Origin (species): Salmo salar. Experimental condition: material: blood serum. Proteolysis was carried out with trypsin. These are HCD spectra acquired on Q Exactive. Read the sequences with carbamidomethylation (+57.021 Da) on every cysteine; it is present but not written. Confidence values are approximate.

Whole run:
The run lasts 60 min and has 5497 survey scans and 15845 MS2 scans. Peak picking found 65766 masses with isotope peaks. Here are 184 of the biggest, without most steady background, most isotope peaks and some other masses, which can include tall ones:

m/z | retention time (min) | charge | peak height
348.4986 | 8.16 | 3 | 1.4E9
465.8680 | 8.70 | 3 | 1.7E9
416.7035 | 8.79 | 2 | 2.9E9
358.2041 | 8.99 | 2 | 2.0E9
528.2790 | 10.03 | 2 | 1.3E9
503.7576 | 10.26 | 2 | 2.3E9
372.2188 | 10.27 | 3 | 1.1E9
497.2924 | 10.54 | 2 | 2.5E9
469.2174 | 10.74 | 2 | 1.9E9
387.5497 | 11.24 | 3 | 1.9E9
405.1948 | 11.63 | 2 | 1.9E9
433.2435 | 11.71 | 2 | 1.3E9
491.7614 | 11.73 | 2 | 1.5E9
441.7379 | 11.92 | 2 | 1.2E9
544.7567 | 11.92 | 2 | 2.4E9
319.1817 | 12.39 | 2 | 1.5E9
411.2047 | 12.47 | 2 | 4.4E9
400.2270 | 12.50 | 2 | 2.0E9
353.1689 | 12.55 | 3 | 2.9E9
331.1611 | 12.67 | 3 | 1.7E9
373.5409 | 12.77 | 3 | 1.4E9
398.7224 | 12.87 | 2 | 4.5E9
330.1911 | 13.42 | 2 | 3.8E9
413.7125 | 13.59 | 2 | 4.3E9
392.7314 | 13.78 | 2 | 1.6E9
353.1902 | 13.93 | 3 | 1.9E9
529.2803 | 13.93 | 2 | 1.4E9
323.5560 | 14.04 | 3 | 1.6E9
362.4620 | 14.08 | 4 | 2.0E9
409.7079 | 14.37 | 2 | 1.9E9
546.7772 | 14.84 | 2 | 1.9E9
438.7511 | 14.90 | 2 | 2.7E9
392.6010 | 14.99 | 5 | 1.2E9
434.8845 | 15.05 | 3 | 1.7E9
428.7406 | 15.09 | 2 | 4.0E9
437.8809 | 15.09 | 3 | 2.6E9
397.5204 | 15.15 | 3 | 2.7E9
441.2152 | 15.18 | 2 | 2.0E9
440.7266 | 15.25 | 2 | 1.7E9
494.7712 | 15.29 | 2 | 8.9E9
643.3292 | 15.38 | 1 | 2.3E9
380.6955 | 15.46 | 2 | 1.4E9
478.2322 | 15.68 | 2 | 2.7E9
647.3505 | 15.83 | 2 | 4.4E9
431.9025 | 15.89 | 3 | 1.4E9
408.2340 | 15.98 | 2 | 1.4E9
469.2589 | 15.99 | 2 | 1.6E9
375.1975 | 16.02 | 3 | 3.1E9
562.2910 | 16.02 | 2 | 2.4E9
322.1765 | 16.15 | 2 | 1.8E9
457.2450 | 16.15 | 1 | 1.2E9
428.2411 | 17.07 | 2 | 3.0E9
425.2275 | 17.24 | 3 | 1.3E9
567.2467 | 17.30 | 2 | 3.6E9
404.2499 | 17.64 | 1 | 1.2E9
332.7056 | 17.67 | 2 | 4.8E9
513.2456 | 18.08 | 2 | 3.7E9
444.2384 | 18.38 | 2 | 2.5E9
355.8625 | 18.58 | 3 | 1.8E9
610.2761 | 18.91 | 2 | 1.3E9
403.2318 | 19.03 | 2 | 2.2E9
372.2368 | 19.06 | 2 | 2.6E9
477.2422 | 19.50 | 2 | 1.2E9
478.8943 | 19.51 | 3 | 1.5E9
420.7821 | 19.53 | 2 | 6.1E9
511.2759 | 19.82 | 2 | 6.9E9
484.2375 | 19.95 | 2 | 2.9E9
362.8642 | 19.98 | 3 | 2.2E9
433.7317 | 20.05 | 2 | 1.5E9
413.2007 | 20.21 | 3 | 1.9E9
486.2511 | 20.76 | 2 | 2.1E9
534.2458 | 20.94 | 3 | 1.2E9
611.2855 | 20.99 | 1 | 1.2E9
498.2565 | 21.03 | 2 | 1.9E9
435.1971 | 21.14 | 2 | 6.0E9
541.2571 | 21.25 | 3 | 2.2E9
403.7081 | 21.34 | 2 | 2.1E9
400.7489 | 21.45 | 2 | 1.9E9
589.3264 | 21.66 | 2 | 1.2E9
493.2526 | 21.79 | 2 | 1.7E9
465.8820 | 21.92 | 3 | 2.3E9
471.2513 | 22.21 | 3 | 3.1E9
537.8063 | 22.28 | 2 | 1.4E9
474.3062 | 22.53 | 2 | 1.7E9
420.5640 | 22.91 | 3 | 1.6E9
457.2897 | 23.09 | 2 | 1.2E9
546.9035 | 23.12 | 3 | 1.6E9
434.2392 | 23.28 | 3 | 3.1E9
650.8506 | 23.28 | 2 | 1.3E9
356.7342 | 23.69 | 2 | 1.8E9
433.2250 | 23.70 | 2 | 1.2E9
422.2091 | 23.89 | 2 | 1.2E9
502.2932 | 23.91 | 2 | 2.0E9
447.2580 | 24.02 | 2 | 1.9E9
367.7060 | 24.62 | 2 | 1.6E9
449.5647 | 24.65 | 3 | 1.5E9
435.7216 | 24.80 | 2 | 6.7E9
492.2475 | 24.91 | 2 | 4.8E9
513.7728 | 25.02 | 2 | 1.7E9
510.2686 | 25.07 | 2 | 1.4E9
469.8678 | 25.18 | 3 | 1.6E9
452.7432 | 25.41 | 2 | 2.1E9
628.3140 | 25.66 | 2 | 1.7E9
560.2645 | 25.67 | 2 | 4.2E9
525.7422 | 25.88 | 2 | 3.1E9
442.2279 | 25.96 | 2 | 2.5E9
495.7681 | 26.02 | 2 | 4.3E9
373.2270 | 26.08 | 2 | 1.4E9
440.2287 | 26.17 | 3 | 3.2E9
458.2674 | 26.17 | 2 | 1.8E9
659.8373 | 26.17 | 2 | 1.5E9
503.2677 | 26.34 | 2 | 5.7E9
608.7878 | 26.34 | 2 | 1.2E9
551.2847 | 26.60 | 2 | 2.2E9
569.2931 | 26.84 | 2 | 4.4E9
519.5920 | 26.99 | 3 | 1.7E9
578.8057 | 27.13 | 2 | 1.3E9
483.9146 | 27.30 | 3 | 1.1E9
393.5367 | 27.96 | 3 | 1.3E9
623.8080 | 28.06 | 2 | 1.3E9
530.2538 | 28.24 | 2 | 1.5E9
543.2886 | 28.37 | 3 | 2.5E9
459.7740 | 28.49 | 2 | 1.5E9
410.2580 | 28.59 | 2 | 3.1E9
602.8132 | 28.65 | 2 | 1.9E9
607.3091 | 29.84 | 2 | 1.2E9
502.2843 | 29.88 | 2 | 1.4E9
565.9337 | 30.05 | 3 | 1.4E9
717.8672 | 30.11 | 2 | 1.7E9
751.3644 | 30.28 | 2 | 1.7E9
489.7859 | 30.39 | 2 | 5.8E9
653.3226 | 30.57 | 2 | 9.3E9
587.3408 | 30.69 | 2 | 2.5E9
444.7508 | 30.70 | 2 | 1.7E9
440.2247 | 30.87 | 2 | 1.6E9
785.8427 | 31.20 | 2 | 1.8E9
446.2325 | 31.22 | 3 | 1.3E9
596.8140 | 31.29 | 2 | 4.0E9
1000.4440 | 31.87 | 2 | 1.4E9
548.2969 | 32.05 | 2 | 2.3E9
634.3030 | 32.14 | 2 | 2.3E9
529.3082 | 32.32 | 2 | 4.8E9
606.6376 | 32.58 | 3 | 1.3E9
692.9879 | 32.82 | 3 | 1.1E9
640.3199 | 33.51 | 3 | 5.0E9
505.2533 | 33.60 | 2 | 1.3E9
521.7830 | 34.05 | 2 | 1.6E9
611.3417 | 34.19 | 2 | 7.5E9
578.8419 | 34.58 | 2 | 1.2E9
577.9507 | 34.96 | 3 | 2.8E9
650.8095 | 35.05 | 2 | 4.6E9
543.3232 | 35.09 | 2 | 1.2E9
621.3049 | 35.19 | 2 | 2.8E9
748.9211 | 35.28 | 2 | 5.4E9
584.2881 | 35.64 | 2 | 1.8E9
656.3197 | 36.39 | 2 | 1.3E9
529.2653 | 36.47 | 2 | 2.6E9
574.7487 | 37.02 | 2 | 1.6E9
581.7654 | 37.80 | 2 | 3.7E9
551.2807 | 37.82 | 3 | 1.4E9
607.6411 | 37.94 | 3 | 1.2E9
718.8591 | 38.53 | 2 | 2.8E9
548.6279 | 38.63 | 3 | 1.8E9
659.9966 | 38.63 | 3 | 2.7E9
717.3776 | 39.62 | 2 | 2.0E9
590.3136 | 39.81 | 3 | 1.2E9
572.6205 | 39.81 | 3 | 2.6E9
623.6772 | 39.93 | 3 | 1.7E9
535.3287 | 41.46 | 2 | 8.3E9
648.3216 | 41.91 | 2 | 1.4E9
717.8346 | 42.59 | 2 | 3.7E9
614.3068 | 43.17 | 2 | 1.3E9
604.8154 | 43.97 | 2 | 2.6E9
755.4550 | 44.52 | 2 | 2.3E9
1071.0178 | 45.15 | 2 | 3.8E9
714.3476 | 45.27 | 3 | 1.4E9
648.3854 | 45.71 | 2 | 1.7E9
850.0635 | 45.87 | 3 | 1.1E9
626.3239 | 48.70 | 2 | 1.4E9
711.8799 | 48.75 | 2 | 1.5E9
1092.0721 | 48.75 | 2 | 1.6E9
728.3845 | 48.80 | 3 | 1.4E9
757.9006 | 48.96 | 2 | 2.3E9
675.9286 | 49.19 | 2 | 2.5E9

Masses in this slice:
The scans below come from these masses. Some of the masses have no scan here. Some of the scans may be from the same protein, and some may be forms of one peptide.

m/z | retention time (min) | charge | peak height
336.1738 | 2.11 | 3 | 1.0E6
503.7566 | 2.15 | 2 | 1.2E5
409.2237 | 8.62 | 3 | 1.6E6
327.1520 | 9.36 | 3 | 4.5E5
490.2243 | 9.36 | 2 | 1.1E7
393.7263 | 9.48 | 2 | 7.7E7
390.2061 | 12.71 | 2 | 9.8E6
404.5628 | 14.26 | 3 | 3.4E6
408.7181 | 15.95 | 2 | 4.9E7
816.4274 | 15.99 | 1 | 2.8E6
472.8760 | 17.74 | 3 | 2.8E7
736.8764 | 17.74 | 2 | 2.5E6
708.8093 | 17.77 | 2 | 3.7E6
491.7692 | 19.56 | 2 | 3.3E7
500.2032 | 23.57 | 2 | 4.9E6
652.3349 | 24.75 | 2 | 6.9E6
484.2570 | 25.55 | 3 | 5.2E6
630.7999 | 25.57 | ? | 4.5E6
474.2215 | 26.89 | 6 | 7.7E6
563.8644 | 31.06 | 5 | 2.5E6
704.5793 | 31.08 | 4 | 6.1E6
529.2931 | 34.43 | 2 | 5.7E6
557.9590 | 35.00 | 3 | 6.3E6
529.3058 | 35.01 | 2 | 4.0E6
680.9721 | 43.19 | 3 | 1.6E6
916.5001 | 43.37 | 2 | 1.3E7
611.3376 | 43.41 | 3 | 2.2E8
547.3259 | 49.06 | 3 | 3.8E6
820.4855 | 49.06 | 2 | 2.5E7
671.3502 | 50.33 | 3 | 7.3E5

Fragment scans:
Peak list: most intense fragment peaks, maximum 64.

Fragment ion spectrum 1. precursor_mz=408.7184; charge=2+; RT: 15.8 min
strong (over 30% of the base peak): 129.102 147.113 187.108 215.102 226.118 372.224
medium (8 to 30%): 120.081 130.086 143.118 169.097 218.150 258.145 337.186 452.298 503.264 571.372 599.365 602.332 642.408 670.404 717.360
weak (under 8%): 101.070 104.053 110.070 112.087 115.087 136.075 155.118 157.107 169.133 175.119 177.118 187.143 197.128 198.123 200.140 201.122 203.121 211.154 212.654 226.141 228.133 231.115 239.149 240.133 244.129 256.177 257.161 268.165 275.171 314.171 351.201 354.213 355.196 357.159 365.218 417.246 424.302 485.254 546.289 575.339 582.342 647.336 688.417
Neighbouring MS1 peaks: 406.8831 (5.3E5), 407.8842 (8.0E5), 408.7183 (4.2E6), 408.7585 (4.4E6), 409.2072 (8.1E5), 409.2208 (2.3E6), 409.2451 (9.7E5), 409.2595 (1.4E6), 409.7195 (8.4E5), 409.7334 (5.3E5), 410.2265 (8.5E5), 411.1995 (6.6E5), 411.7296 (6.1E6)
Top candidate: VDVMPQK (prob. 99%)
Fragment assignments:
101.070 → immonium Q
104.053 → immonium M
129.102 → y(1)-H2O
130.086 → y(1)-NH3
147.113 → y(1)
187.108 → a(2)
198.123 → int. PQ-CO
203.121 → int. VM-CO
215.102 → b(2)
226.118 → int. PQ
231.115 → int. VM
257.161 → y(2)-H2O
258.145 → y(2)-NH3
275.171 → y(2)
314.171 → b(3)
354.213 → y(3)-H2O
355.196 → y(3)-NH3
357.159 → int. MPQ
372.224 → y(3)
485.254 → y(4)-H2O
503.264 → y(4)
602.332 → y(5)
717.360 → y(6)

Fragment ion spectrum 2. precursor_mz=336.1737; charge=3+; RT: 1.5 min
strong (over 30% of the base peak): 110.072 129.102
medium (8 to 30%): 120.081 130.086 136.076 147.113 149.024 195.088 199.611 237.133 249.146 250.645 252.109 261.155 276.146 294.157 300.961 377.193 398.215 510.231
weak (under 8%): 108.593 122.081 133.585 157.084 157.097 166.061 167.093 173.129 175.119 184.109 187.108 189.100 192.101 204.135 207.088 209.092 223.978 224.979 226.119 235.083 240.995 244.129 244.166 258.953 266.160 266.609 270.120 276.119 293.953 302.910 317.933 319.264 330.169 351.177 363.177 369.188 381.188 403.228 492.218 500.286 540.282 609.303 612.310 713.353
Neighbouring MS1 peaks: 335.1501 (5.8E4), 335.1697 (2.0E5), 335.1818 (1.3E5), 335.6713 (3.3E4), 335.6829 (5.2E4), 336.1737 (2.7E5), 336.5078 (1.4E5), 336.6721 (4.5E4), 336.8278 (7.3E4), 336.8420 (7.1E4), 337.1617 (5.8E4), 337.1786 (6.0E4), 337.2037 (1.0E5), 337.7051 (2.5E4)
Top candidate: HGVTDVHNK (prob. 99%)
Fragment assignments:
110.072 → immonium H
129.102 → y(1)-H2O
130.086 → y(1)-NH3
147.113 → y(1)
157.097 → int. GV
167.093 → a(2)
189.100 → b(4)-H2O^2
195.088 → b(2)
199.611 → y(3)^2
237.133 → int. VH
244.129 → y(2)-NH3
249.146 → y(4)^2
252.109 → int. HN
261.155 → y(2)
266.160 → a(3)
276.146 → b(3)-H2O
294.157 → b(3)
330.169 → parent-H2O^3
351.177 → int. VHN
377.193 → b(4)-H2O
381.188 → y(3)-NH3
398.215 → y(3)
492.218 → b(5)-H2O
510.231 → b(5)
609.303 → b(6)
612.310 → y(5)
713.353 → y(6)

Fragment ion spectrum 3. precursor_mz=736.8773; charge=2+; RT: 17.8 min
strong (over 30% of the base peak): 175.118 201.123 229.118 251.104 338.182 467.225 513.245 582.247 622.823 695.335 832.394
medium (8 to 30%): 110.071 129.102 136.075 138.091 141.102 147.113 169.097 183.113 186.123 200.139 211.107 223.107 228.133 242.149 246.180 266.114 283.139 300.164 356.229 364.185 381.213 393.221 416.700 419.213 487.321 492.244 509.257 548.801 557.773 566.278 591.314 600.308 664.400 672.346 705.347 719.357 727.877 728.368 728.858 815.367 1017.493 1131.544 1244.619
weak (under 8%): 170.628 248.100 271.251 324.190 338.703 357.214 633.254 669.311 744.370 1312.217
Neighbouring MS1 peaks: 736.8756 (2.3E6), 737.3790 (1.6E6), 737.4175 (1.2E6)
Top candidate: no peptide assigned

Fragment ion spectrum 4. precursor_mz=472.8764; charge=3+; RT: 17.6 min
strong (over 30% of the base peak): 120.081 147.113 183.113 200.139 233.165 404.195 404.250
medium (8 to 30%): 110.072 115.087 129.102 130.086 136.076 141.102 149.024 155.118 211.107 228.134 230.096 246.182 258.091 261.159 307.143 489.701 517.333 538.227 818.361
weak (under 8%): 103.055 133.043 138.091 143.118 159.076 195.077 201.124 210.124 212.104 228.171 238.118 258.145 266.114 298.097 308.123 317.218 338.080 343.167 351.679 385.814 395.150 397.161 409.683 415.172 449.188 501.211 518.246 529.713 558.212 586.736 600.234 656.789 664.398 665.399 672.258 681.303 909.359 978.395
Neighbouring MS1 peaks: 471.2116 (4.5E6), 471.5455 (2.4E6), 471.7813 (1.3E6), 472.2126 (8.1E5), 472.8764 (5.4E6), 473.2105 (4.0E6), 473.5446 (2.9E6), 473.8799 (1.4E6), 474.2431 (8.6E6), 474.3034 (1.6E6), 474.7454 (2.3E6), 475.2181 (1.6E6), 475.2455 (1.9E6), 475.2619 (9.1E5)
Top candidate: NLNPCHYNPCK (prob. 99%)
Fragment assignments:
110.072 → immonium H
129.102 → y(1)-H2O
130.086 → y(1)-NH3
133.043 → immonium C(cam)
136.076 → immonium Y
147.113 → y(1)
200.139 → a(2)
210.124 → b(2)-H2O
211.107 → b(2)-NH3
228.134 → b(2)
307.143 → y(2)
395.150 → int. PCH
404.195 → y(3)
409.683 → y(6)^2
415.172 → int. HYN
489.701 → y(7)^2
501.211 → y(4)-NH3
518.246 → y(4)
529.713 → y(8)-NH3^2
538.227 → y(8)^2
558.212 → int. PCHY
586.736 → y(9)-NH3^2
672.258 → int. PCHYN
681.303 → y(5)
818.361 → y(6)
978.395 → y(7)

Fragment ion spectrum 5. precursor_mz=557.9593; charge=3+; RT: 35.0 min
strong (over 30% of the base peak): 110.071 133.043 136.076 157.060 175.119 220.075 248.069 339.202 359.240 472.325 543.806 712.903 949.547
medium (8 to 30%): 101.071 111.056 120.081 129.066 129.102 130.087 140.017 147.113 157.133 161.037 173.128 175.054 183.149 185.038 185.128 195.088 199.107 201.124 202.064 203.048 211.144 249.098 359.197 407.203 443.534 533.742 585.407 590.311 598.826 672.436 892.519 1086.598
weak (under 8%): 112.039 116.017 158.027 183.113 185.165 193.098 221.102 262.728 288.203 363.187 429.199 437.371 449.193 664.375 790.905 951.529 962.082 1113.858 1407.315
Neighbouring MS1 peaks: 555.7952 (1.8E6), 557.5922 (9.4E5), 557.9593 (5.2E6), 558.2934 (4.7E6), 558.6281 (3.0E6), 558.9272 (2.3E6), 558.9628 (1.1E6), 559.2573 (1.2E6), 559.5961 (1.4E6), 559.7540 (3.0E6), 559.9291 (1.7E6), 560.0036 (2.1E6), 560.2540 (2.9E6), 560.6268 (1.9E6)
Top candidate: CSPLQHGGYSILALR (prob. 99%)
Fragment assignments:
101.071 → immonium Q
110.071 → immonium H
133.043 → a(1)
136.076 → immonium Y
157.133 → int. LA-CO
173.128 → int. SI-CO
175.119 → y(1)
183.113 → int. SI-H2O
183.149 → int. PL-CO
185.128 → int. LA
195.088 → int. HG
201.124 → int. SI
211.144 → int. PL
220.075 → a(2)
248.069 → b(2)
288.203 → y(2)
339.202 → int. PLQ
359.240 → y(3)
472.325 → y(4)
543.806 → y(10)^2
585.407 → y(5)
598.826 → y(11)-H2O^2
664.375 → y(12)^2
672.436 → y(6)
712.903 → y(13)^2
892.519 → y(8)
949.547 → y(9)
1086.598 → y(10)

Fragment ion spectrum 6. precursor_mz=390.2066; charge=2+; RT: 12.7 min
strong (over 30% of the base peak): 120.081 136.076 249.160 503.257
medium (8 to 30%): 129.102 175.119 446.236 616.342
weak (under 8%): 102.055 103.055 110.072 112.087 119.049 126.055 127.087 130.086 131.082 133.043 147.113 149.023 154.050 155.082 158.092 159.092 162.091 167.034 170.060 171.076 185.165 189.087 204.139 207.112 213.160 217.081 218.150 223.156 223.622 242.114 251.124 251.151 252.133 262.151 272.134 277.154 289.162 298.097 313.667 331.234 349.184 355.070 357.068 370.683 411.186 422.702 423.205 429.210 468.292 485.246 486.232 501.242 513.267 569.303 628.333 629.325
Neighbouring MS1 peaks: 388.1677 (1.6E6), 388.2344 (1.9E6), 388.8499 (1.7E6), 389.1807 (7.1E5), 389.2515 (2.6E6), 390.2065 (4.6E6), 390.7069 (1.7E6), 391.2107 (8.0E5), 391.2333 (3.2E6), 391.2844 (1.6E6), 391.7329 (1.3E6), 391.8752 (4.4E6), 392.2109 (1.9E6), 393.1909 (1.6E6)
Top candidate: YLGPSSR (prob. 99%)
Fragment assignments:
112.087 → immonium R-NH3
127.087 → int. GP-CO
136.076 → immonium Y
155.082 → int. GP
158.092 → y(1)-NH3
175.119 → y(1)
223.622 → y(4)^2
242.114 → int. GPS
249.160 → a(2)
252.133 → y(5)^2
262.151 → y(2)
277.154 → b(2)
349.184 → y(3)
429.210 → y(4)-NH3
446.236 → y(4)
485.246 → y(5)-H2O
486.232 → y(5)-NH3
503.257 → y(5)
616.342 → y(6)

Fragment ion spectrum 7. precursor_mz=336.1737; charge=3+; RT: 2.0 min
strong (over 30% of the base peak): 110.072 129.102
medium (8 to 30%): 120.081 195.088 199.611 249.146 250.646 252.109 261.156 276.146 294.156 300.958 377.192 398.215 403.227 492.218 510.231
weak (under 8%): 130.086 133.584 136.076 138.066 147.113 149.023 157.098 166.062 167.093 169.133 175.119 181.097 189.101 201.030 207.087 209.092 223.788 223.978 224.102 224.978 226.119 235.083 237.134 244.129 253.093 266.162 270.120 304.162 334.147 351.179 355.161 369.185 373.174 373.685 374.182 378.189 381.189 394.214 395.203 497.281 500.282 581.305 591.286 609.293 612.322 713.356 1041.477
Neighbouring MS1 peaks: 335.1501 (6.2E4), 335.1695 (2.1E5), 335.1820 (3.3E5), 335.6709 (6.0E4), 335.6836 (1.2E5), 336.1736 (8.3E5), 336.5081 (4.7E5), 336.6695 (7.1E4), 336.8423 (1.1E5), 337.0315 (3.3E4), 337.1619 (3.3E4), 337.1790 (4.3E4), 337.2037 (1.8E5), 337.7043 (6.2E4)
The same precursor as scan 2. The peaks in common include scan 2's b(5), b(6), y(1), y(2), y(3), y(3)^2, y(4)^2 and y(6).
Top candidate: HGVTDVHNK (prob. 99%)
Fragment assignments:
110.072 → immonium H
129.102 → y(1)-H2O
130.086 → y(1)-NH3
147.113 → y(1)
157.098 → int. GV
167.093 → a(2)
189.101 → b(4)-H2O^2
195.088 → b(2)
199.611 → y(3)^2
237.134 → int. VH
244.129 → y(2)-NH3
249.146 → y(4)^2
252.109 → int. HN
261.156 → y(2)
266.162 → a(3)
276.146 → b(3)-H2O
294.156 → b(3)
351.179 → int. VHN
373.174 → int. GVTD
373.685 → b(7)^2
377.192 → b(4)-H2O
381.189 → y(3)-NH3
395.203 → b(4)
398.215 → y(3)
492.218 → b(5)-H2O
497.281 → y(4)
510.231 → b(5)
581.305 → a(6)
591.286 → b(6)-H2O
609.293 → b(6)
713.356 → y(6)

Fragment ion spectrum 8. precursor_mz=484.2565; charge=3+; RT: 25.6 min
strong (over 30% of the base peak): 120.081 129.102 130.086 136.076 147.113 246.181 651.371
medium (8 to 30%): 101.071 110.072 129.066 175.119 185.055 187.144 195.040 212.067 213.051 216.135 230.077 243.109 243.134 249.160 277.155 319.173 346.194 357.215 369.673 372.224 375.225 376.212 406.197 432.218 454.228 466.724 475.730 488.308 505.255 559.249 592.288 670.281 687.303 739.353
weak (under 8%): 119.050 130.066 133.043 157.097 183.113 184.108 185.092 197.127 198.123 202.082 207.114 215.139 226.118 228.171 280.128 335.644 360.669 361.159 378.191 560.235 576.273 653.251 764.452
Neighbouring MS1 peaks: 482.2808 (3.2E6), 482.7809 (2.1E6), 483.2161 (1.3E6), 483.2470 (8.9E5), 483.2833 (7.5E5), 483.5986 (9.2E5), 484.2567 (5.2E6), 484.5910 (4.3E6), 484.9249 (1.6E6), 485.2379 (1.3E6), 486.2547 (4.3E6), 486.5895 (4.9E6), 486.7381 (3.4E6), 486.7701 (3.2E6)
Top candidate: unidentified

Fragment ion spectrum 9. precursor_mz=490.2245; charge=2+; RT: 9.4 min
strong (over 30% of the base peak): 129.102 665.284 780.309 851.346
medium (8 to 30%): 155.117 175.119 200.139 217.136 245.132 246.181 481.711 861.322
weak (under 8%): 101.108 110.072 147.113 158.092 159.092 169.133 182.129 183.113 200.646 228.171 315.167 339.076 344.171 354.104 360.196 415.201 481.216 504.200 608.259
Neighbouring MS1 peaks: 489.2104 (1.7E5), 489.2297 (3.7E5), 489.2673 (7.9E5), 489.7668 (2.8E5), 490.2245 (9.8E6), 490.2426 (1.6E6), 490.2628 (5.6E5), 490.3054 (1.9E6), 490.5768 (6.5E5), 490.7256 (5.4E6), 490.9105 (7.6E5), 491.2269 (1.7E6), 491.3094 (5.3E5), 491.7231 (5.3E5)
Top candidate: KADGSCWR (prob. 99%)
Fragment assignments:
101.108 → a(1)
158.092 → y(1)-NH3
159.092 → immonium W
175.119 → y(1)
182.129 → b(2)-H2O
183.113 → b(2)-NH3
200.139 → b(2)
315.167 → b(3)
344.171 → y(2)-NH3
481.216 → parent-H2O^2
481.711 → parent-NH3^2
504.200 → y(3)-NH3
608.259 → y(4)
665.284 → y(5)
780.309 → y(6)
851.346 → y(7)

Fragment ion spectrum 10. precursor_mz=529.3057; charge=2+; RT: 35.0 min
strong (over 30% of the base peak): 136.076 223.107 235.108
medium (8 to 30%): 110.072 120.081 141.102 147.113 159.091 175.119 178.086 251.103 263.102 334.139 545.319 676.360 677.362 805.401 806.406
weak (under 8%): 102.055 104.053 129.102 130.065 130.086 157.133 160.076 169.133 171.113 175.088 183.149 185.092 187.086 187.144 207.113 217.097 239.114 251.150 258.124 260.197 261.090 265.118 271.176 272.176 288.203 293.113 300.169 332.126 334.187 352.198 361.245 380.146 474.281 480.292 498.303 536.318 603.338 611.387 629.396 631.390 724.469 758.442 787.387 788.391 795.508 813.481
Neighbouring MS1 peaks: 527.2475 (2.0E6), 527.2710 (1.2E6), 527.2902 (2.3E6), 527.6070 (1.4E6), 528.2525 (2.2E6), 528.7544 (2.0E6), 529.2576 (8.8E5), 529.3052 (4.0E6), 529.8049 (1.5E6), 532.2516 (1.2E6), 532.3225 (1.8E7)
Top candidate: DFALIHTIK (prob. 99%)
Fragment assignments:
110.072 → immonium H
120.081 → immonium F
129.102 → y(1)-H2O
130.086 → y(1)-NH3
147.113 → y(1)
235.108 → a(2)
260.197 → y(2)
263.102 → b(2)
334.139 → b(3)
334.187 → int. IHT-H2O
352.198 → int. IHT
361.245 → y(3)
480.292 → y(4)-H2O
498.303 → y(4)
611.387 → y(5)
724.469 → y(6)
795.508 → y(7)

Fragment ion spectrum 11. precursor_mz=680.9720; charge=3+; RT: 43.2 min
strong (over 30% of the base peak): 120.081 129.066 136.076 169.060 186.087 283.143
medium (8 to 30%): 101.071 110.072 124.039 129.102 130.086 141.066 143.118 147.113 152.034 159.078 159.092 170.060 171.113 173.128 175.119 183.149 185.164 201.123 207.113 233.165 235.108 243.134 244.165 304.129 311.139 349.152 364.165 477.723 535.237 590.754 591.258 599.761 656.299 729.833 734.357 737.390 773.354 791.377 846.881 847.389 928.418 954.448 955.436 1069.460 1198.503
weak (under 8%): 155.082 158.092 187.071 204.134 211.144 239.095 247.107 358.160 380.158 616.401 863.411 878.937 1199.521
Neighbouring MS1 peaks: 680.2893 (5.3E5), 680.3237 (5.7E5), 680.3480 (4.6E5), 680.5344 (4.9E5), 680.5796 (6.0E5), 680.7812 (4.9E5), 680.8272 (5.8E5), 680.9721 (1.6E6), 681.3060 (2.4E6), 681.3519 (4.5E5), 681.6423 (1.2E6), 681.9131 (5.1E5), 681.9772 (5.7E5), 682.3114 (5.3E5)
Top candidate: none found

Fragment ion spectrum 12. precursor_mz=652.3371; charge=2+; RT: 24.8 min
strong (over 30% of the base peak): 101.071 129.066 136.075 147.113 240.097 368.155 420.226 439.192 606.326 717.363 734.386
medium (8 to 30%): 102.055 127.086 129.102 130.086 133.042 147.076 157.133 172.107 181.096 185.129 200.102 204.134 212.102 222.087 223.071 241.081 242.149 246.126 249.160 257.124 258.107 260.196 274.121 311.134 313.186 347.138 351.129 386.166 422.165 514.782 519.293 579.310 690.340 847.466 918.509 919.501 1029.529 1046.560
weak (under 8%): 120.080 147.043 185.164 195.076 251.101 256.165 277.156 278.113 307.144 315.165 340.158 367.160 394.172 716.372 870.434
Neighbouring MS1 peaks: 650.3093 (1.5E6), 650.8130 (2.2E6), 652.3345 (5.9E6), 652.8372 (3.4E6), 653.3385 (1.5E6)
Top candidate: EQQALQSVCLK (prob. 99%)
Fragment assignments:
101.071 → immonium Q
102.055 → a(1)
129.102 → y(1)-H2O
130.086 → y(1)-NH3
133.042 → immonium C(cam)
147.113 → y(1)
157.133 → int. AL-CO
172.107 → int. QA-CO
185.129 → int. AL
200.102 → int. QA
240.097 → b(2)-H2O
241.081 → b(2)-NH3
242.149 → int. LQ
246.126 → int. CL-CO
257.124 → int. QQ
258.107 → b(2)
260.196 → y(2)
274.121 → int. CL
313.186 → int. QAL
315.165 → int. QSV
347.138 → int. SVC
368.155 → b(3)-H2O
386.166 → b(3)
420.226 → y(3)
439.192 → b(4)-H2O
514.782 → y(9)-H2O^2
519.293 → y(4)
606.326 → y(5)
716.372 → y(6)-H2O
717.363 → y(6)-NH3
734.386 → y(6)
847.466 → y(7)
918.509 → y(8)
1029.529 → y(9)-NH3
1046.560 → y(9)

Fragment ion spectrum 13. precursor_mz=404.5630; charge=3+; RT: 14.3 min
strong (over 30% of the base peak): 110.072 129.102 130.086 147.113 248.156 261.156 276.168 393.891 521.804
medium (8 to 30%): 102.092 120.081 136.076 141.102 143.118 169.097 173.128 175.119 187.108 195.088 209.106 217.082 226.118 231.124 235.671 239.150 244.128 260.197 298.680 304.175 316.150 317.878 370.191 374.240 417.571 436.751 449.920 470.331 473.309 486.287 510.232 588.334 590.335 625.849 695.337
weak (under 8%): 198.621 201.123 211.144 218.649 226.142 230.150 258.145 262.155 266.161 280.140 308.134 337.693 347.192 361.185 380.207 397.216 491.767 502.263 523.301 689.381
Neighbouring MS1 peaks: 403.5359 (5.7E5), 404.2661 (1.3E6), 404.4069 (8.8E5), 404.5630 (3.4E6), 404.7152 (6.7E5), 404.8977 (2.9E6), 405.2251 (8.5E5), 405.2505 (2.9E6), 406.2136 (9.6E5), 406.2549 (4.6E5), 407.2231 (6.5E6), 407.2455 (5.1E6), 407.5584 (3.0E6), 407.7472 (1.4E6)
Top candidate: TKHGVTDVLNK (prob. 99%)
Fragment assignments:
110.072 → immonium H
129.102 → y(1)-H2O
130.086 → y(1)-NH3
147.113 → y(1)
230.150 → b(2)
244.128 → y(2)-NH3
258.145 → int. GVT
261.156 → y(2)
262.155 → b(5)^2
316.150 → int. VTD
361.185 → b(7)-H2O^2
370.191 → b(7)^2
374.240 → y(3)
473.309 → y(4)
491.767 → y(9)^2
523.301 → b(5)
588.334 → y(5)
689.381 → y(6)

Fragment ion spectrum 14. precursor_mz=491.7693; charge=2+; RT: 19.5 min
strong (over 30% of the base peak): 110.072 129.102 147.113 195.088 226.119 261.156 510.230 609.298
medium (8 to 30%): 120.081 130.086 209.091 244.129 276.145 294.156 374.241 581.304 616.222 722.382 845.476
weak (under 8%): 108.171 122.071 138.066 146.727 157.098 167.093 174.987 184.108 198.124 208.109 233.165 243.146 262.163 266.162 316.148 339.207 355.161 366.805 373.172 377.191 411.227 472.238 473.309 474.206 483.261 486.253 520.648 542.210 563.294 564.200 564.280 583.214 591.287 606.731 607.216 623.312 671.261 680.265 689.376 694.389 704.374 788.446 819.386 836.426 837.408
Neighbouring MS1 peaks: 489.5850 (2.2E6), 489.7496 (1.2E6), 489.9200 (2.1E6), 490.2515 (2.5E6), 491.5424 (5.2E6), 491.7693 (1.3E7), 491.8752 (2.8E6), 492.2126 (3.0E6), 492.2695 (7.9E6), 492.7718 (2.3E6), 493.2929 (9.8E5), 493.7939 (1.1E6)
Relative to scan 13, the neutral mass is about 229.14 Da lighter. The peaks in common include that scan's y(1), y(2), y(3), y(4) and y(6). Shifted by that mass: scan 13's b(5) to 294.156 (b(3) here).
Top candidate: HGVTDVLNK (prob. 99%)
Fragment assignments:
110.072 → immonium H
129.102 → y(1)-H2O
130.086 → y(1)-NH3
147.113 → y(1)
157.098 → int. GV
167.093 → a(2)
195.088 → b(2)
243.146 → y(2)-H2O
244.129 → y(2)-NH3
261.156 → y(2)
266.162 → a(3)
276.145 → b(3)-H2O
294.156 → b(3)
316.148 → int. VTD
373.172 → int. GVTD
374.241 → y(3)
377.191 → b(4)-H2O
473.309 → y(4)
483.261 → parent-NH3^2
510.230 → b(5)
581.304 → a(6)
591.287 → b(6)-H2O
609.298 → b(6)
689.376 → y(6)
694.389 → a(7)
704.374 → b(7)-H2O
722.382 → b(7)
788.446 → y(7)
836.426 → b(8)
845.476 → y(8)

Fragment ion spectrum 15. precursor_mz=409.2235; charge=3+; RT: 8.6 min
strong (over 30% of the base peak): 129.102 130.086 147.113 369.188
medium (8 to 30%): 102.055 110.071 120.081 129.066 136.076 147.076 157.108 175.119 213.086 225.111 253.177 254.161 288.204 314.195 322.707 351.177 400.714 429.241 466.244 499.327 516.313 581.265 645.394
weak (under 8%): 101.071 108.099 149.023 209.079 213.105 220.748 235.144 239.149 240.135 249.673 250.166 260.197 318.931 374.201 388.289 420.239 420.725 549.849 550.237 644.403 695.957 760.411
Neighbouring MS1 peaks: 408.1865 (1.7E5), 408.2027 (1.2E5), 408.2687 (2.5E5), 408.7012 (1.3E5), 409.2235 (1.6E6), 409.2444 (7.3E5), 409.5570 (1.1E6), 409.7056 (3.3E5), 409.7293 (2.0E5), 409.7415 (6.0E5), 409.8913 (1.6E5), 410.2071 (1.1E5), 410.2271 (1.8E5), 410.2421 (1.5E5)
Top candidate: RPDPDEQKIK (prob. 99%)
Fragment assignments:
101.071 → immonium Q
102.055 → immonium E
129.102 → y(1)-H2O
130.086 → y(1)-NH3
147.113 → y(1)
213.086 → int. PD
225.111 → b(4)-NH3^2
250.166 → y(4)-NH3^2
254.161 → b(2)
260.197 → y(2)
314.195 → y(5)-H2O^2
351.177 → b(3)-H2O
369.188 → b(3)
388.289 → y(3)
420.239 → y(7)-H2O^2
420.725 → y(7)-NH3^2
429.241 → y(7)^2
466.244 → b(4)
499.327 → y(4)-NH3
581.265 → b(5)
645.394 → y(5)
760.411 → y(6)

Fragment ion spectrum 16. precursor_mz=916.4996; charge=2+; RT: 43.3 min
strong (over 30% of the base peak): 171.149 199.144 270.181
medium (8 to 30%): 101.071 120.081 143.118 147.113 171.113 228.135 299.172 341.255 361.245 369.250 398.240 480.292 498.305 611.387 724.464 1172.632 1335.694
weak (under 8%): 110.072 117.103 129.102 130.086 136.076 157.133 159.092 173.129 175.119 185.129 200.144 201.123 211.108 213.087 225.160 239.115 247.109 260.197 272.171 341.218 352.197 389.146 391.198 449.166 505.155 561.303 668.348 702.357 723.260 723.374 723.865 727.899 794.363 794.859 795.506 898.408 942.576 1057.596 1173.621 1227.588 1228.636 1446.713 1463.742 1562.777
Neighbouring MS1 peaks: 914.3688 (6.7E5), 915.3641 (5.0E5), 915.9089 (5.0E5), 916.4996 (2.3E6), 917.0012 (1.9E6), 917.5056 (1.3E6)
Relative to scan 10, the neutral mass is about 774.39 Da heavier. Shared peaks include scan 10's y(1), y(2), y(3), y(4), y(5) and y(7).
Top candidate: VVAVQYDDFALIHTIK (prob. 99%)
Fragment assignments:
101.071 → immonium Q
110.072 → immonium H
120.081 → immonium F
129.102 → y(1)-H2O
130.086 → y(1)-NH3
136.076 → immonium Y
143.118 → int. VA-CO
147.113 → y(1)
157.133 → int. AL-CO
171.113 → int. VA
171.149 → a(2)
185.129 → int. AL
199.144 → b(2)
228.135 → int. VQ
239.115 → int. HT
260.197 → y(2)
270.181 → b(3)
299.172 → int. AVQ
341.255 → a(4)
352.197 → int. IHT
361.245 → y(3)
369.250 → b(4)
391.198 → int. VQY
398.240 → int. VAVQ
449.166 → int. DDFA
480.292 → y(4)-H2O
498.305 → y(4)
611.387 → y(5)
668.348 → y(11)^2
723.374 → y(12)-H2O^2
723.865 → y(12)-NH3^2
795.506 → y(7)
942.576 → y(8)
1057.596 → y(9)
1172.632 → y(10)
1335.694 → y(11)
1463.742 → y(12)

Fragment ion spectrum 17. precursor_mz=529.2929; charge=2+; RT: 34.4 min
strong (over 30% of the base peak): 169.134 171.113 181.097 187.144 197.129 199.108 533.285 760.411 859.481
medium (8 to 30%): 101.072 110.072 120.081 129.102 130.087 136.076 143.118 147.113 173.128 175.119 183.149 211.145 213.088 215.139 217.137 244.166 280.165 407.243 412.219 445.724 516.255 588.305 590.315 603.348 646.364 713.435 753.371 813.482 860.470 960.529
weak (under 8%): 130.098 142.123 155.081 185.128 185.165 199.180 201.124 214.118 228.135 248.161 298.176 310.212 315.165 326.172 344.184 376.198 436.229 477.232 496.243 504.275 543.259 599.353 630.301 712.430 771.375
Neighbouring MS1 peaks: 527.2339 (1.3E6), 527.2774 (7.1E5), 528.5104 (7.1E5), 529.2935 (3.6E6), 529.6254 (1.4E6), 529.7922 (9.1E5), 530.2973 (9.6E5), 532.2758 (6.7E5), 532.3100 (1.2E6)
Top candidate: PTVNLPGFGR (prob. 99%)
Fragment assignments:
120.081 → immonium F
171.113 → a(2)
175.119 → y(1)
181.097 → b(2)-H2O
199.108 → b(2)
280.165 → b(3)-H2O
298.176 → b(3)
315.165 → int. TVN
412.219 → b(4)
436.229 → y(4)
516.255 → y(5)-NH3
533.285 → y(5)
646.364 → y(6)
760.411 → y(7)
859.481 → y(8)
960.529 → y(9)

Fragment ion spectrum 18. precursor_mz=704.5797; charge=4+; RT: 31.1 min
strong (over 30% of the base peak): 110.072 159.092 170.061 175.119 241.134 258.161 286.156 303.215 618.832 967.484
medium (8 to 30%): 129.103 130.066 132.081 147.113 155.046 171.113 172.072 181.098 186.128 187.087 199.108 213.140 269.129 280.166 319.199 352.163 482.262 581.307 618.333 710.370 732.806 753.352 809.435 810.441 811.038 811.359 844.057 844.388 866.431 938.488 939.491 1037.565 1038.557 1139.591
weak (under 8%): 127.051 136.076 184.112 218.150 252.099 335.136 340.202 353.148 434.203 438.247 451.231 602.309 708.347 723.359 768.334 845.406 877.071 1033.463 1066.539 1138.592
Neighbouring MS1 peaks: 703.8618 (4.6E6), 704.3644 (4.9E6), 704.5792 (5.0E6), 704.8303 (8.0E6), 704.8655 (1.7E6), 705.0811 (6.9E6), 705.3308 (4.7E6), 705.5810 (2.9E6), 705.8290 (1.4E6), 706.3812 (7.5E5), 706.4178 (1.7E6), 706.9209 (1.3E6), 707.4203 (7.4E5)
Top candidate: WVVSAAHCMQETPDHVTIGDYDKR (prob. 99%)
Fragment assignments:
110.072 → immonium H
136.076 → immonium Y
159.092 → immonium W
171.113 → int. IG
175.119 → y(1)
181.098 → int. TP-H2O
199.108 → int. TP
258.161 → a(2)
286.156 → b(2)
303.215 → y(2)
352.163 → int. DHV
581.307 → y(4)
602.309 → y(10)^2
708.347 → y(12)^2
753.352 → y(6)
811.038 → y(21)^3
844.057 → y(22)^3
844.388 → y(22)^3 isotope
866.431 → y(7)
877.071 → y(23)^3
967.484 → y(8)
1066.539 → y(9)
Further peaks fit a co-eluting peptide: GNPTVEVDLYTAK (2+, m/z 703.86): y(1) 147.113, b(2) 172.072, y(2) 218.150, y(3) 319.199, y(4) 482.262, y(6) 710.370, y(7) 809.435, y(8) 938.488, y(10) 1138.592

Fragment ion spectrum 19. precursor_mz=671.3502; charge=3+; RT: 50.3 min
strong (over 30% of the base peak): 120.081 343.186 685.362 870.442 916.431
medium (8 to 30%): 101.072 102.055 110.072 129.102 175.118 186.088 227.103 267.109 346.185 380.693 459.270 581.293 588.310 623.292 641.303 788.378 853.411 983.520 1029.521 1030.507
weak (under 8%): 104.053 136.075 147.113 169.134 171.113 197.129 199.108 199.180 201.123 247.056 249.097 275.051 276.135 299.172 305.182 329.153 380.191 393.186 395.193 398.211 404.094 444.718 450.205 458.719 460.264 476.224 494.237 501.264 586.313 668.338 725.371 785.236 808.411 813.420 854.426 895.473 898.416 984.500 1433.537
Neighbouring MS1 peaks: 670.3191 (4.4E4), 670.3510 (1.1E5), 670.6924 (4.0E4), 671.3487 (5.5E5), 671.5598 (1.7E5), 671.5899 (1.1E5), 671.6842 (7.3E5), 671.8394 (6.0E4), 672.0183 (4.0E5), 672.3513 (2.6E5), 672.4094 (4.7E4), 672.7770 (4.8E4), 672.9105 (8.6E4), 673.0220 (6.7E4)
Top candidate: EHLNFFQLLGQPEINGR (prob. 99%)
Fragment assignments:
101.072 → immonium Q
102.055 → a(1)
110.072 → immonium H
120.081 → immonium F
171.113 → int. LG
175.118 → y(1)
186.088 → int. GQ
199.108 → int. PE-CO
227.103 → int. PE
249.097 → b(2)-H2O
267.109 → b(2)
276.135 → int. FQ
299.172 → int. LGQ
329.153 → y(3)-NH3
343.186 → y(6)^2
346.185 → y(3)
380.191 → b(3)
398.211 → y(7)-H2O^2
450.205 → b(7)-NH3^2
458.719 → b(7)^2
459.270 → y(4)
476.224 → b(4)-H2O
494.237 → b(4)
588.310 → y(5)
623.292 → b(5)-H2O
641.303 → b(5)
668.338 → y(6)-NH3
685.362 → y(6)
788.378 → b(6)
808.411 → y(14)-NH3^2
813.420 → y(7)
853.411 → y(8)-NH3
870.442 → y(8)
898.416 → b(7)-H2O
916.431 → b(7)
983.520 → y(9)
1029.521 → b(8)

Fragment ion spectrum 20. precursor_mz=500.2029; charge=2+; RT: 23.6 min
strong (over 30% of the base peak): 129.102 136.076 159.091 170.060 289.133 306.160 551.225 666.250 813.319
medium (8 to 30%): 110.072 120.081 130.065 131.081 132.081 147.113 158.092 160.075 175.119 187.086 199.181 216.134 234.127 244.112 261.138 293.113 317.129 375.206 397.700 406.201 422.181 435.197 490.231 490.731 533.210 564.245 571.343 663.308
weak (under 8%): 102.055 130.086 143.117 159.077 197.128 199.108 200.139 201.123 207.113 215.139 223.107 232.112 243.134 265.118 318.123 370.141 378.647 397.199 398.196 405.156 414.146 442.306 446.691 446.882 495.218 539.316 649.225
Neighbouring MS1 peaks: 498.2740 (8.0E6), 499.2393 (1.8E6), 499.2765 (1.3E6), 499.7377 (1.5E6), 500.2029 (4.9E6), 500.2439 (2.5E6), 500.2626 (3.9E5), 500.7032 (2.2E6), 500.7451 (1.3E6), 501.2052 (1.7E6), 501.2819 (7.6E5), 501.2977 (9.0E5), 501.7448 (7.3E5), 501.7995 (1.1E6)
Top candidate: WFDESCR (prob. 99%)
Fragment assignments:
102.055 → immonium E
120.081 → immonium F
158.092 → y(1)-NH3
159.091 → immonium W
175.119 → y(1)
306.160 → a(2)
318.123 → y(2)-NH3
405.156 → y(3)-NH3
422.181 → y(3)
533.210 → y(4)-H2O
551.225 → y(4)
649.225 → y(5)-NH3
666.250 → y(5)
813.319 → y(6)

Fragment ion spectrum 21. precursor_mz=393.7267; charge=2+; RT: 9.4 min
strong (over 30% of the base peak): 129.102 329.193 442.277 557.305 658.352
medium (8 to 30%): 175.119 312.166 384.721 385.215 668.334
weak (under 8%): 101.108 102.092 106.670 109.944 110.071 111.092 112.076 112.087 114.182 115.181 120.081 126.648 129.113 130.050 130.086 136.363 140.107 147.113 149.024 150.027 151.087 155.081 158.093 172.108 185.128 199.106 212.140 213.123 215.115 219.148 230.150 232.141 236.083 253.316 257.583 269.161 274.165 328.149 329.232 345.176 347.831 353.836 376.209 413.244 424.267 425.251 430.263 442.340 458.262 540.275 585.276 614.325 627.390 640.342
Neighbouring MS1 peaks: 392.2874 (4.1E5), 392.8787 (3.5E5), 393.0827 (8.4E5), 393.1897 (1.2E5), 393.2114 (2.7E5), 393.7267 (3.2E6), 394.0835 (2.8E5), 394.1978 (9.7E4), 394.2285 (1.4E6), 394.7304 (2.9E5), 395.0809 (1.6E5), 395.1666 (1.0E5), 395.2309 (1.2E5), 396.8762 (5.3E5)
Top candidate: KTDIPGR (prob. 99%)
Fragment assignments:
101.108 → a(1)
112.087 → immonium R-NH3
129.113 → immonium R
155.081 → int. PG
158.093 → y(1)-NH3
175.119 → y(1)
212.140 → b(2)-H2O
213.123 → b(2)-NH3
215.115 → y(2)-NH3
230.150 → b(2)
232.141 → y(2)
312.166 → y(3)-NH3
328.149 → b(3)-NH3
329.193 → y(3)
345.176 → b(3)
384.721 → parent-H2O^2
385.215 → parent-NH3^2
424.267 → y(4)-H2O
425.251 → y(4)-NH3
430.263 → a(4)
442.277 → y(4)
458.262 → b(4)
540.275 → y(5)-NH3
557.305 → y(5)
640.342 → y(6)-H2O
658.352 → y(6)

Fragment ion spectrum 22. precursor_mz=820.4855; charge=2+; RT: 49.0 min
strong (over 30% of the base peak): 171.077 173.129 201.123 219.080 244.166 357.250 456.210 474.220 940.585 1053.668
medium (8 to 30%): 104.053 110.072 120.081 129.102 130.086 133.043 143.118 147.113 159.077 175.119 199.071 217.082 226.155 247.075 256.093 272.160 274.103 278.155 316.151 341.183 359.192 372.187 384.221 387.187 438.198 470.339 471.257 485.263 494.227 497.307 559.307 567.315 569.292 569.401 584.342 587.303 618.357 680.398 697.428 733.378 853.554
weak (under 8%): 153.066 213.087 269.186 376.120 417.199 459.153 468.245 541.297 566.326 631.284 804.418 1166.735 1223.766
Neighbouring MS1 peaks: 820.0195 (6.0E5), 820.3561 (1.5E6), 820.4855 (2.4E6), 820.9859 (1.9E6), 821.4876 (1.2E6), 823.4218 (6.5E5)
Top candidate: SLDTGILSGNIVILPK (prob. 99%)
Fragment assignments:
129.102 → y(1)-H2O
130.086 → y(1)-NH3
147.113 → y(1)
159.077 → int. TG
173.129 → a(2)
199.071 → int. DT-H2O
201.123 → b(2)
217.082 → int. DT
226.155 → y(2)-H2O
244.166 → y(2)
256.093 → int. DTG-H2O
272.160 → int. TGI
274.103 → int. DTG
316.151 → b(3)
357.250 → y(3)
372.187 → int. LSGN
387.187 → int. LDTG
417.199 → b(4)
456.210 → b(5)-H2O
470.339 → y(4)
474.220 → b(5)
559.307 → a(6)
569.292 → b(6)-H2O
569.401 → y(5)
587.303 → b(6)
853.554 → y(8)
940.585 → y(9)
1053.668 → y(10)
1223.766 → y(12)

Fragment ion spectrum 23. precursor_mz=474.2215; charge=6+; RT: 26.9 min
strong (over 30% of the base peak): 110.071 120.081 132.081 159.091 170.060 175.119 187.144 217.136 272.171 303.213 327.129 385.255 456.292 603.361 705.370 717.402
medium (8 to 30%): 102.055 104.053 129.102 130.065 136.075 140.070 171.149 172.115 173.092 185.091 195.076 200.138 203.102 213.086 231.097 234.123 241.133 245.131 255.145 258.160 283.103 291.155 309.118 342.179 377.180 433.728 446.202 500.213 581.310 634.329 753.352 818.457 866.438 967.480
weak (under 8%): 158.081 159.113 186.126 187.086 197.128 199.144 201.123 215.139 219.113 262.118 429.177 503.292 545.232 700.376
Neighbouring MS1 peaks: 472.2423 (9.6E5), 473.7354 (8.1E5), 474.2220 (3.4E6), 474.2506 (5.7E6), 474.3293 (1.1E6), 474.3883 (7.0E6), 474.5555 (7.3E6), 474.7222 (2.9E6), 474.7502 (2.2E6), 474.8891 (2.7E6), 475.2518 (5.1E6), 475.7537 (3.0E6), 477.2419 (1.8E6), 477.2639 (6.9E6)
Top candidate: WVVSSAHCMHETPDHVTIGDYDKR (prob. 90%)
Fragment assignments:
102.055 → immonium E
104.053 → immonium M
110.071 → immonium H
136.075 → immonium Y
159.091 → immonium W
175.119 → y(1)
258.160 → a(2)
291.155 → y(4)^2
303.213 → y(2)
377.180 → y(6)^2
581.310 → y(4)
753.352 → y(6)
866.438 → y(7)
967.480 → y(8)
Further peaks fit a co-eluting peptide: ETNFALPR (2+, m/z 474.25): b(2) 231.097, y(2) 272.171, y(3) 385.255, y(4) 456.292, y(5) 603.361, y(6) 717.402

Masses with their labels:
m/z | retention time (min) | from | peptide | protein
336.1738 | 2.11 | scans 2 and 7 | HGVTDVHNK | a variant or close relative of Lipocalin (A0A1S3QB59)
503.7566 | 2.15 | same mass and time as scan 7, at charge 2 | HGVTDVHNK | a variant or close relative of Lipocalin (A0A1S3QB59)
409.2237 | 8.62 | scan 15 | RPDPDEQKIK | FA9
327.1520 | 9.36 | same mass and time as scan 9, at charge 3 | KADGSCWR | a variant or close relative of Lipocalin (A0A1S3QB59)
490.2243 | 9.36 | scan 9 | KADGSCWR | a variant or close relative of Lipocalin (A0A1S3QB59)
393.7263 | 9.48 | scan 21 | KTDIPGR | Lipocalin (A0A1S3QB59)
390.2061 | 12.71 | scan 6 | YLGPSSR | FA9
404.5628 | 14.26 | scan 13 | TKHGVTDVLNK | Lipocalin (A0A1S3QB59)
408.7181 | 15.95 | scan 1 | VDVMPQK | Lipocalin (A0A1S3QB59)
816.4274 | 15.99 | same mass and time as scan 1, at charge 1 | VDVMPQK | Lipocalin (A0A1S3QB59)
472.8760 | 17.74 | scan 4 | NLNPCHYNPCK | FA9
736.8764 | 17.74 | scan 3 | not assigned | -
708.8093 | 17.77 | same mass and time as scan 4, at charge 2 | NLNPCHYNPCK | FA9
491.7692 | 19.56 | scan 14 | HGVTDVLNK | Lipocalin (A0A1S3QB59)
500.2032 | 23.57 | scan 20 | WFDESCR | TETN
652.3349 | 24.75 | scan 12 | EQQALQSVCLK | TETN
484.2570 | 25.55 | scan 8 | not assigned | -
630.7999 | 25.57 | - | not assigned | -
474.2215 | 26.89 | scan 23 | WVVSSAHCMHETPDHVTIGDYDKR | FA9
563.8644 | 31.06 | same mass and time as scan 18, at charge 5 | WVVSAAHCMQETPDHVTIGDYDKR | a variant or close relative of FA9
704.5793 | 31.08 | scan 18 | WVVSAAHCMQETPDHVTIGDYDKR | a variant or close relative of FA9
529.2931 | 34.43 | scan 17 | PTVNLPGFGR | trypsin (A0ABM3EUG9)
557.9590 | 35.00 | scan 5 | CSPLQHGGYSILALR | Retinoic acid receptor responder protein 2 (A0ABM3EH65)
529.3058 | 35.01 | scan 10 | DFALIHTIK | Lipocalin (A0A1S3QB59)
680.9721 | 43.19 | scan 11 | not assigned | -
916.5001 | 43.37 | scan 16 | VVAVQYDDFALIHTIK | Lipocalin (A0A1S3QB59)
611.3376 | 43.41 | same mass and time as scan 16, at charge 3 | VVAVQYDDFALIHTIK | Lipocalin (A0A1S3QB59)
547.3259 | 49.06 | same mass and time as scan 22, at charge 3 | SLDTGILSGNIVILPK | Lipocalin (A0A1S3QB59)
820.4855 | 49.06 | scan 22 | SLDTGILSGNIVILPK | Lipocalin (A0A1S3QB59)
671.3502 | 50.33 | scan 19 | EHLNFFQLLGQPEINGR | Retinoic acid receptor responder protein 2 (A0ABM3EH65)

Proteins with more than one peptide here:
- Scans 1, 2, 7, 9, 10, 13, 14, 16, 21 and 22: 9 peptides of Lipocalin (LOC106590529, A0A1S3QB59) or of its close relatives.
- Scans 4, 6, 15, 18 and 23: 5 peptides of Coagulation factor IX (FA9, C0HAI5) or of its close relatives.
- Scans 5 and 19: 2 peptides of Retinoic acid receptor responder protein 2 (LOC123741599, A0ABM3EH65). These scans cover residues 57-73 and 146-160 of its 173 residues.
- Scans 12 and 20: 2 peptides of Tetranectin (TETN, B5XCV4). These scans cover residues 59-69 and 180-186 of its 198 residues.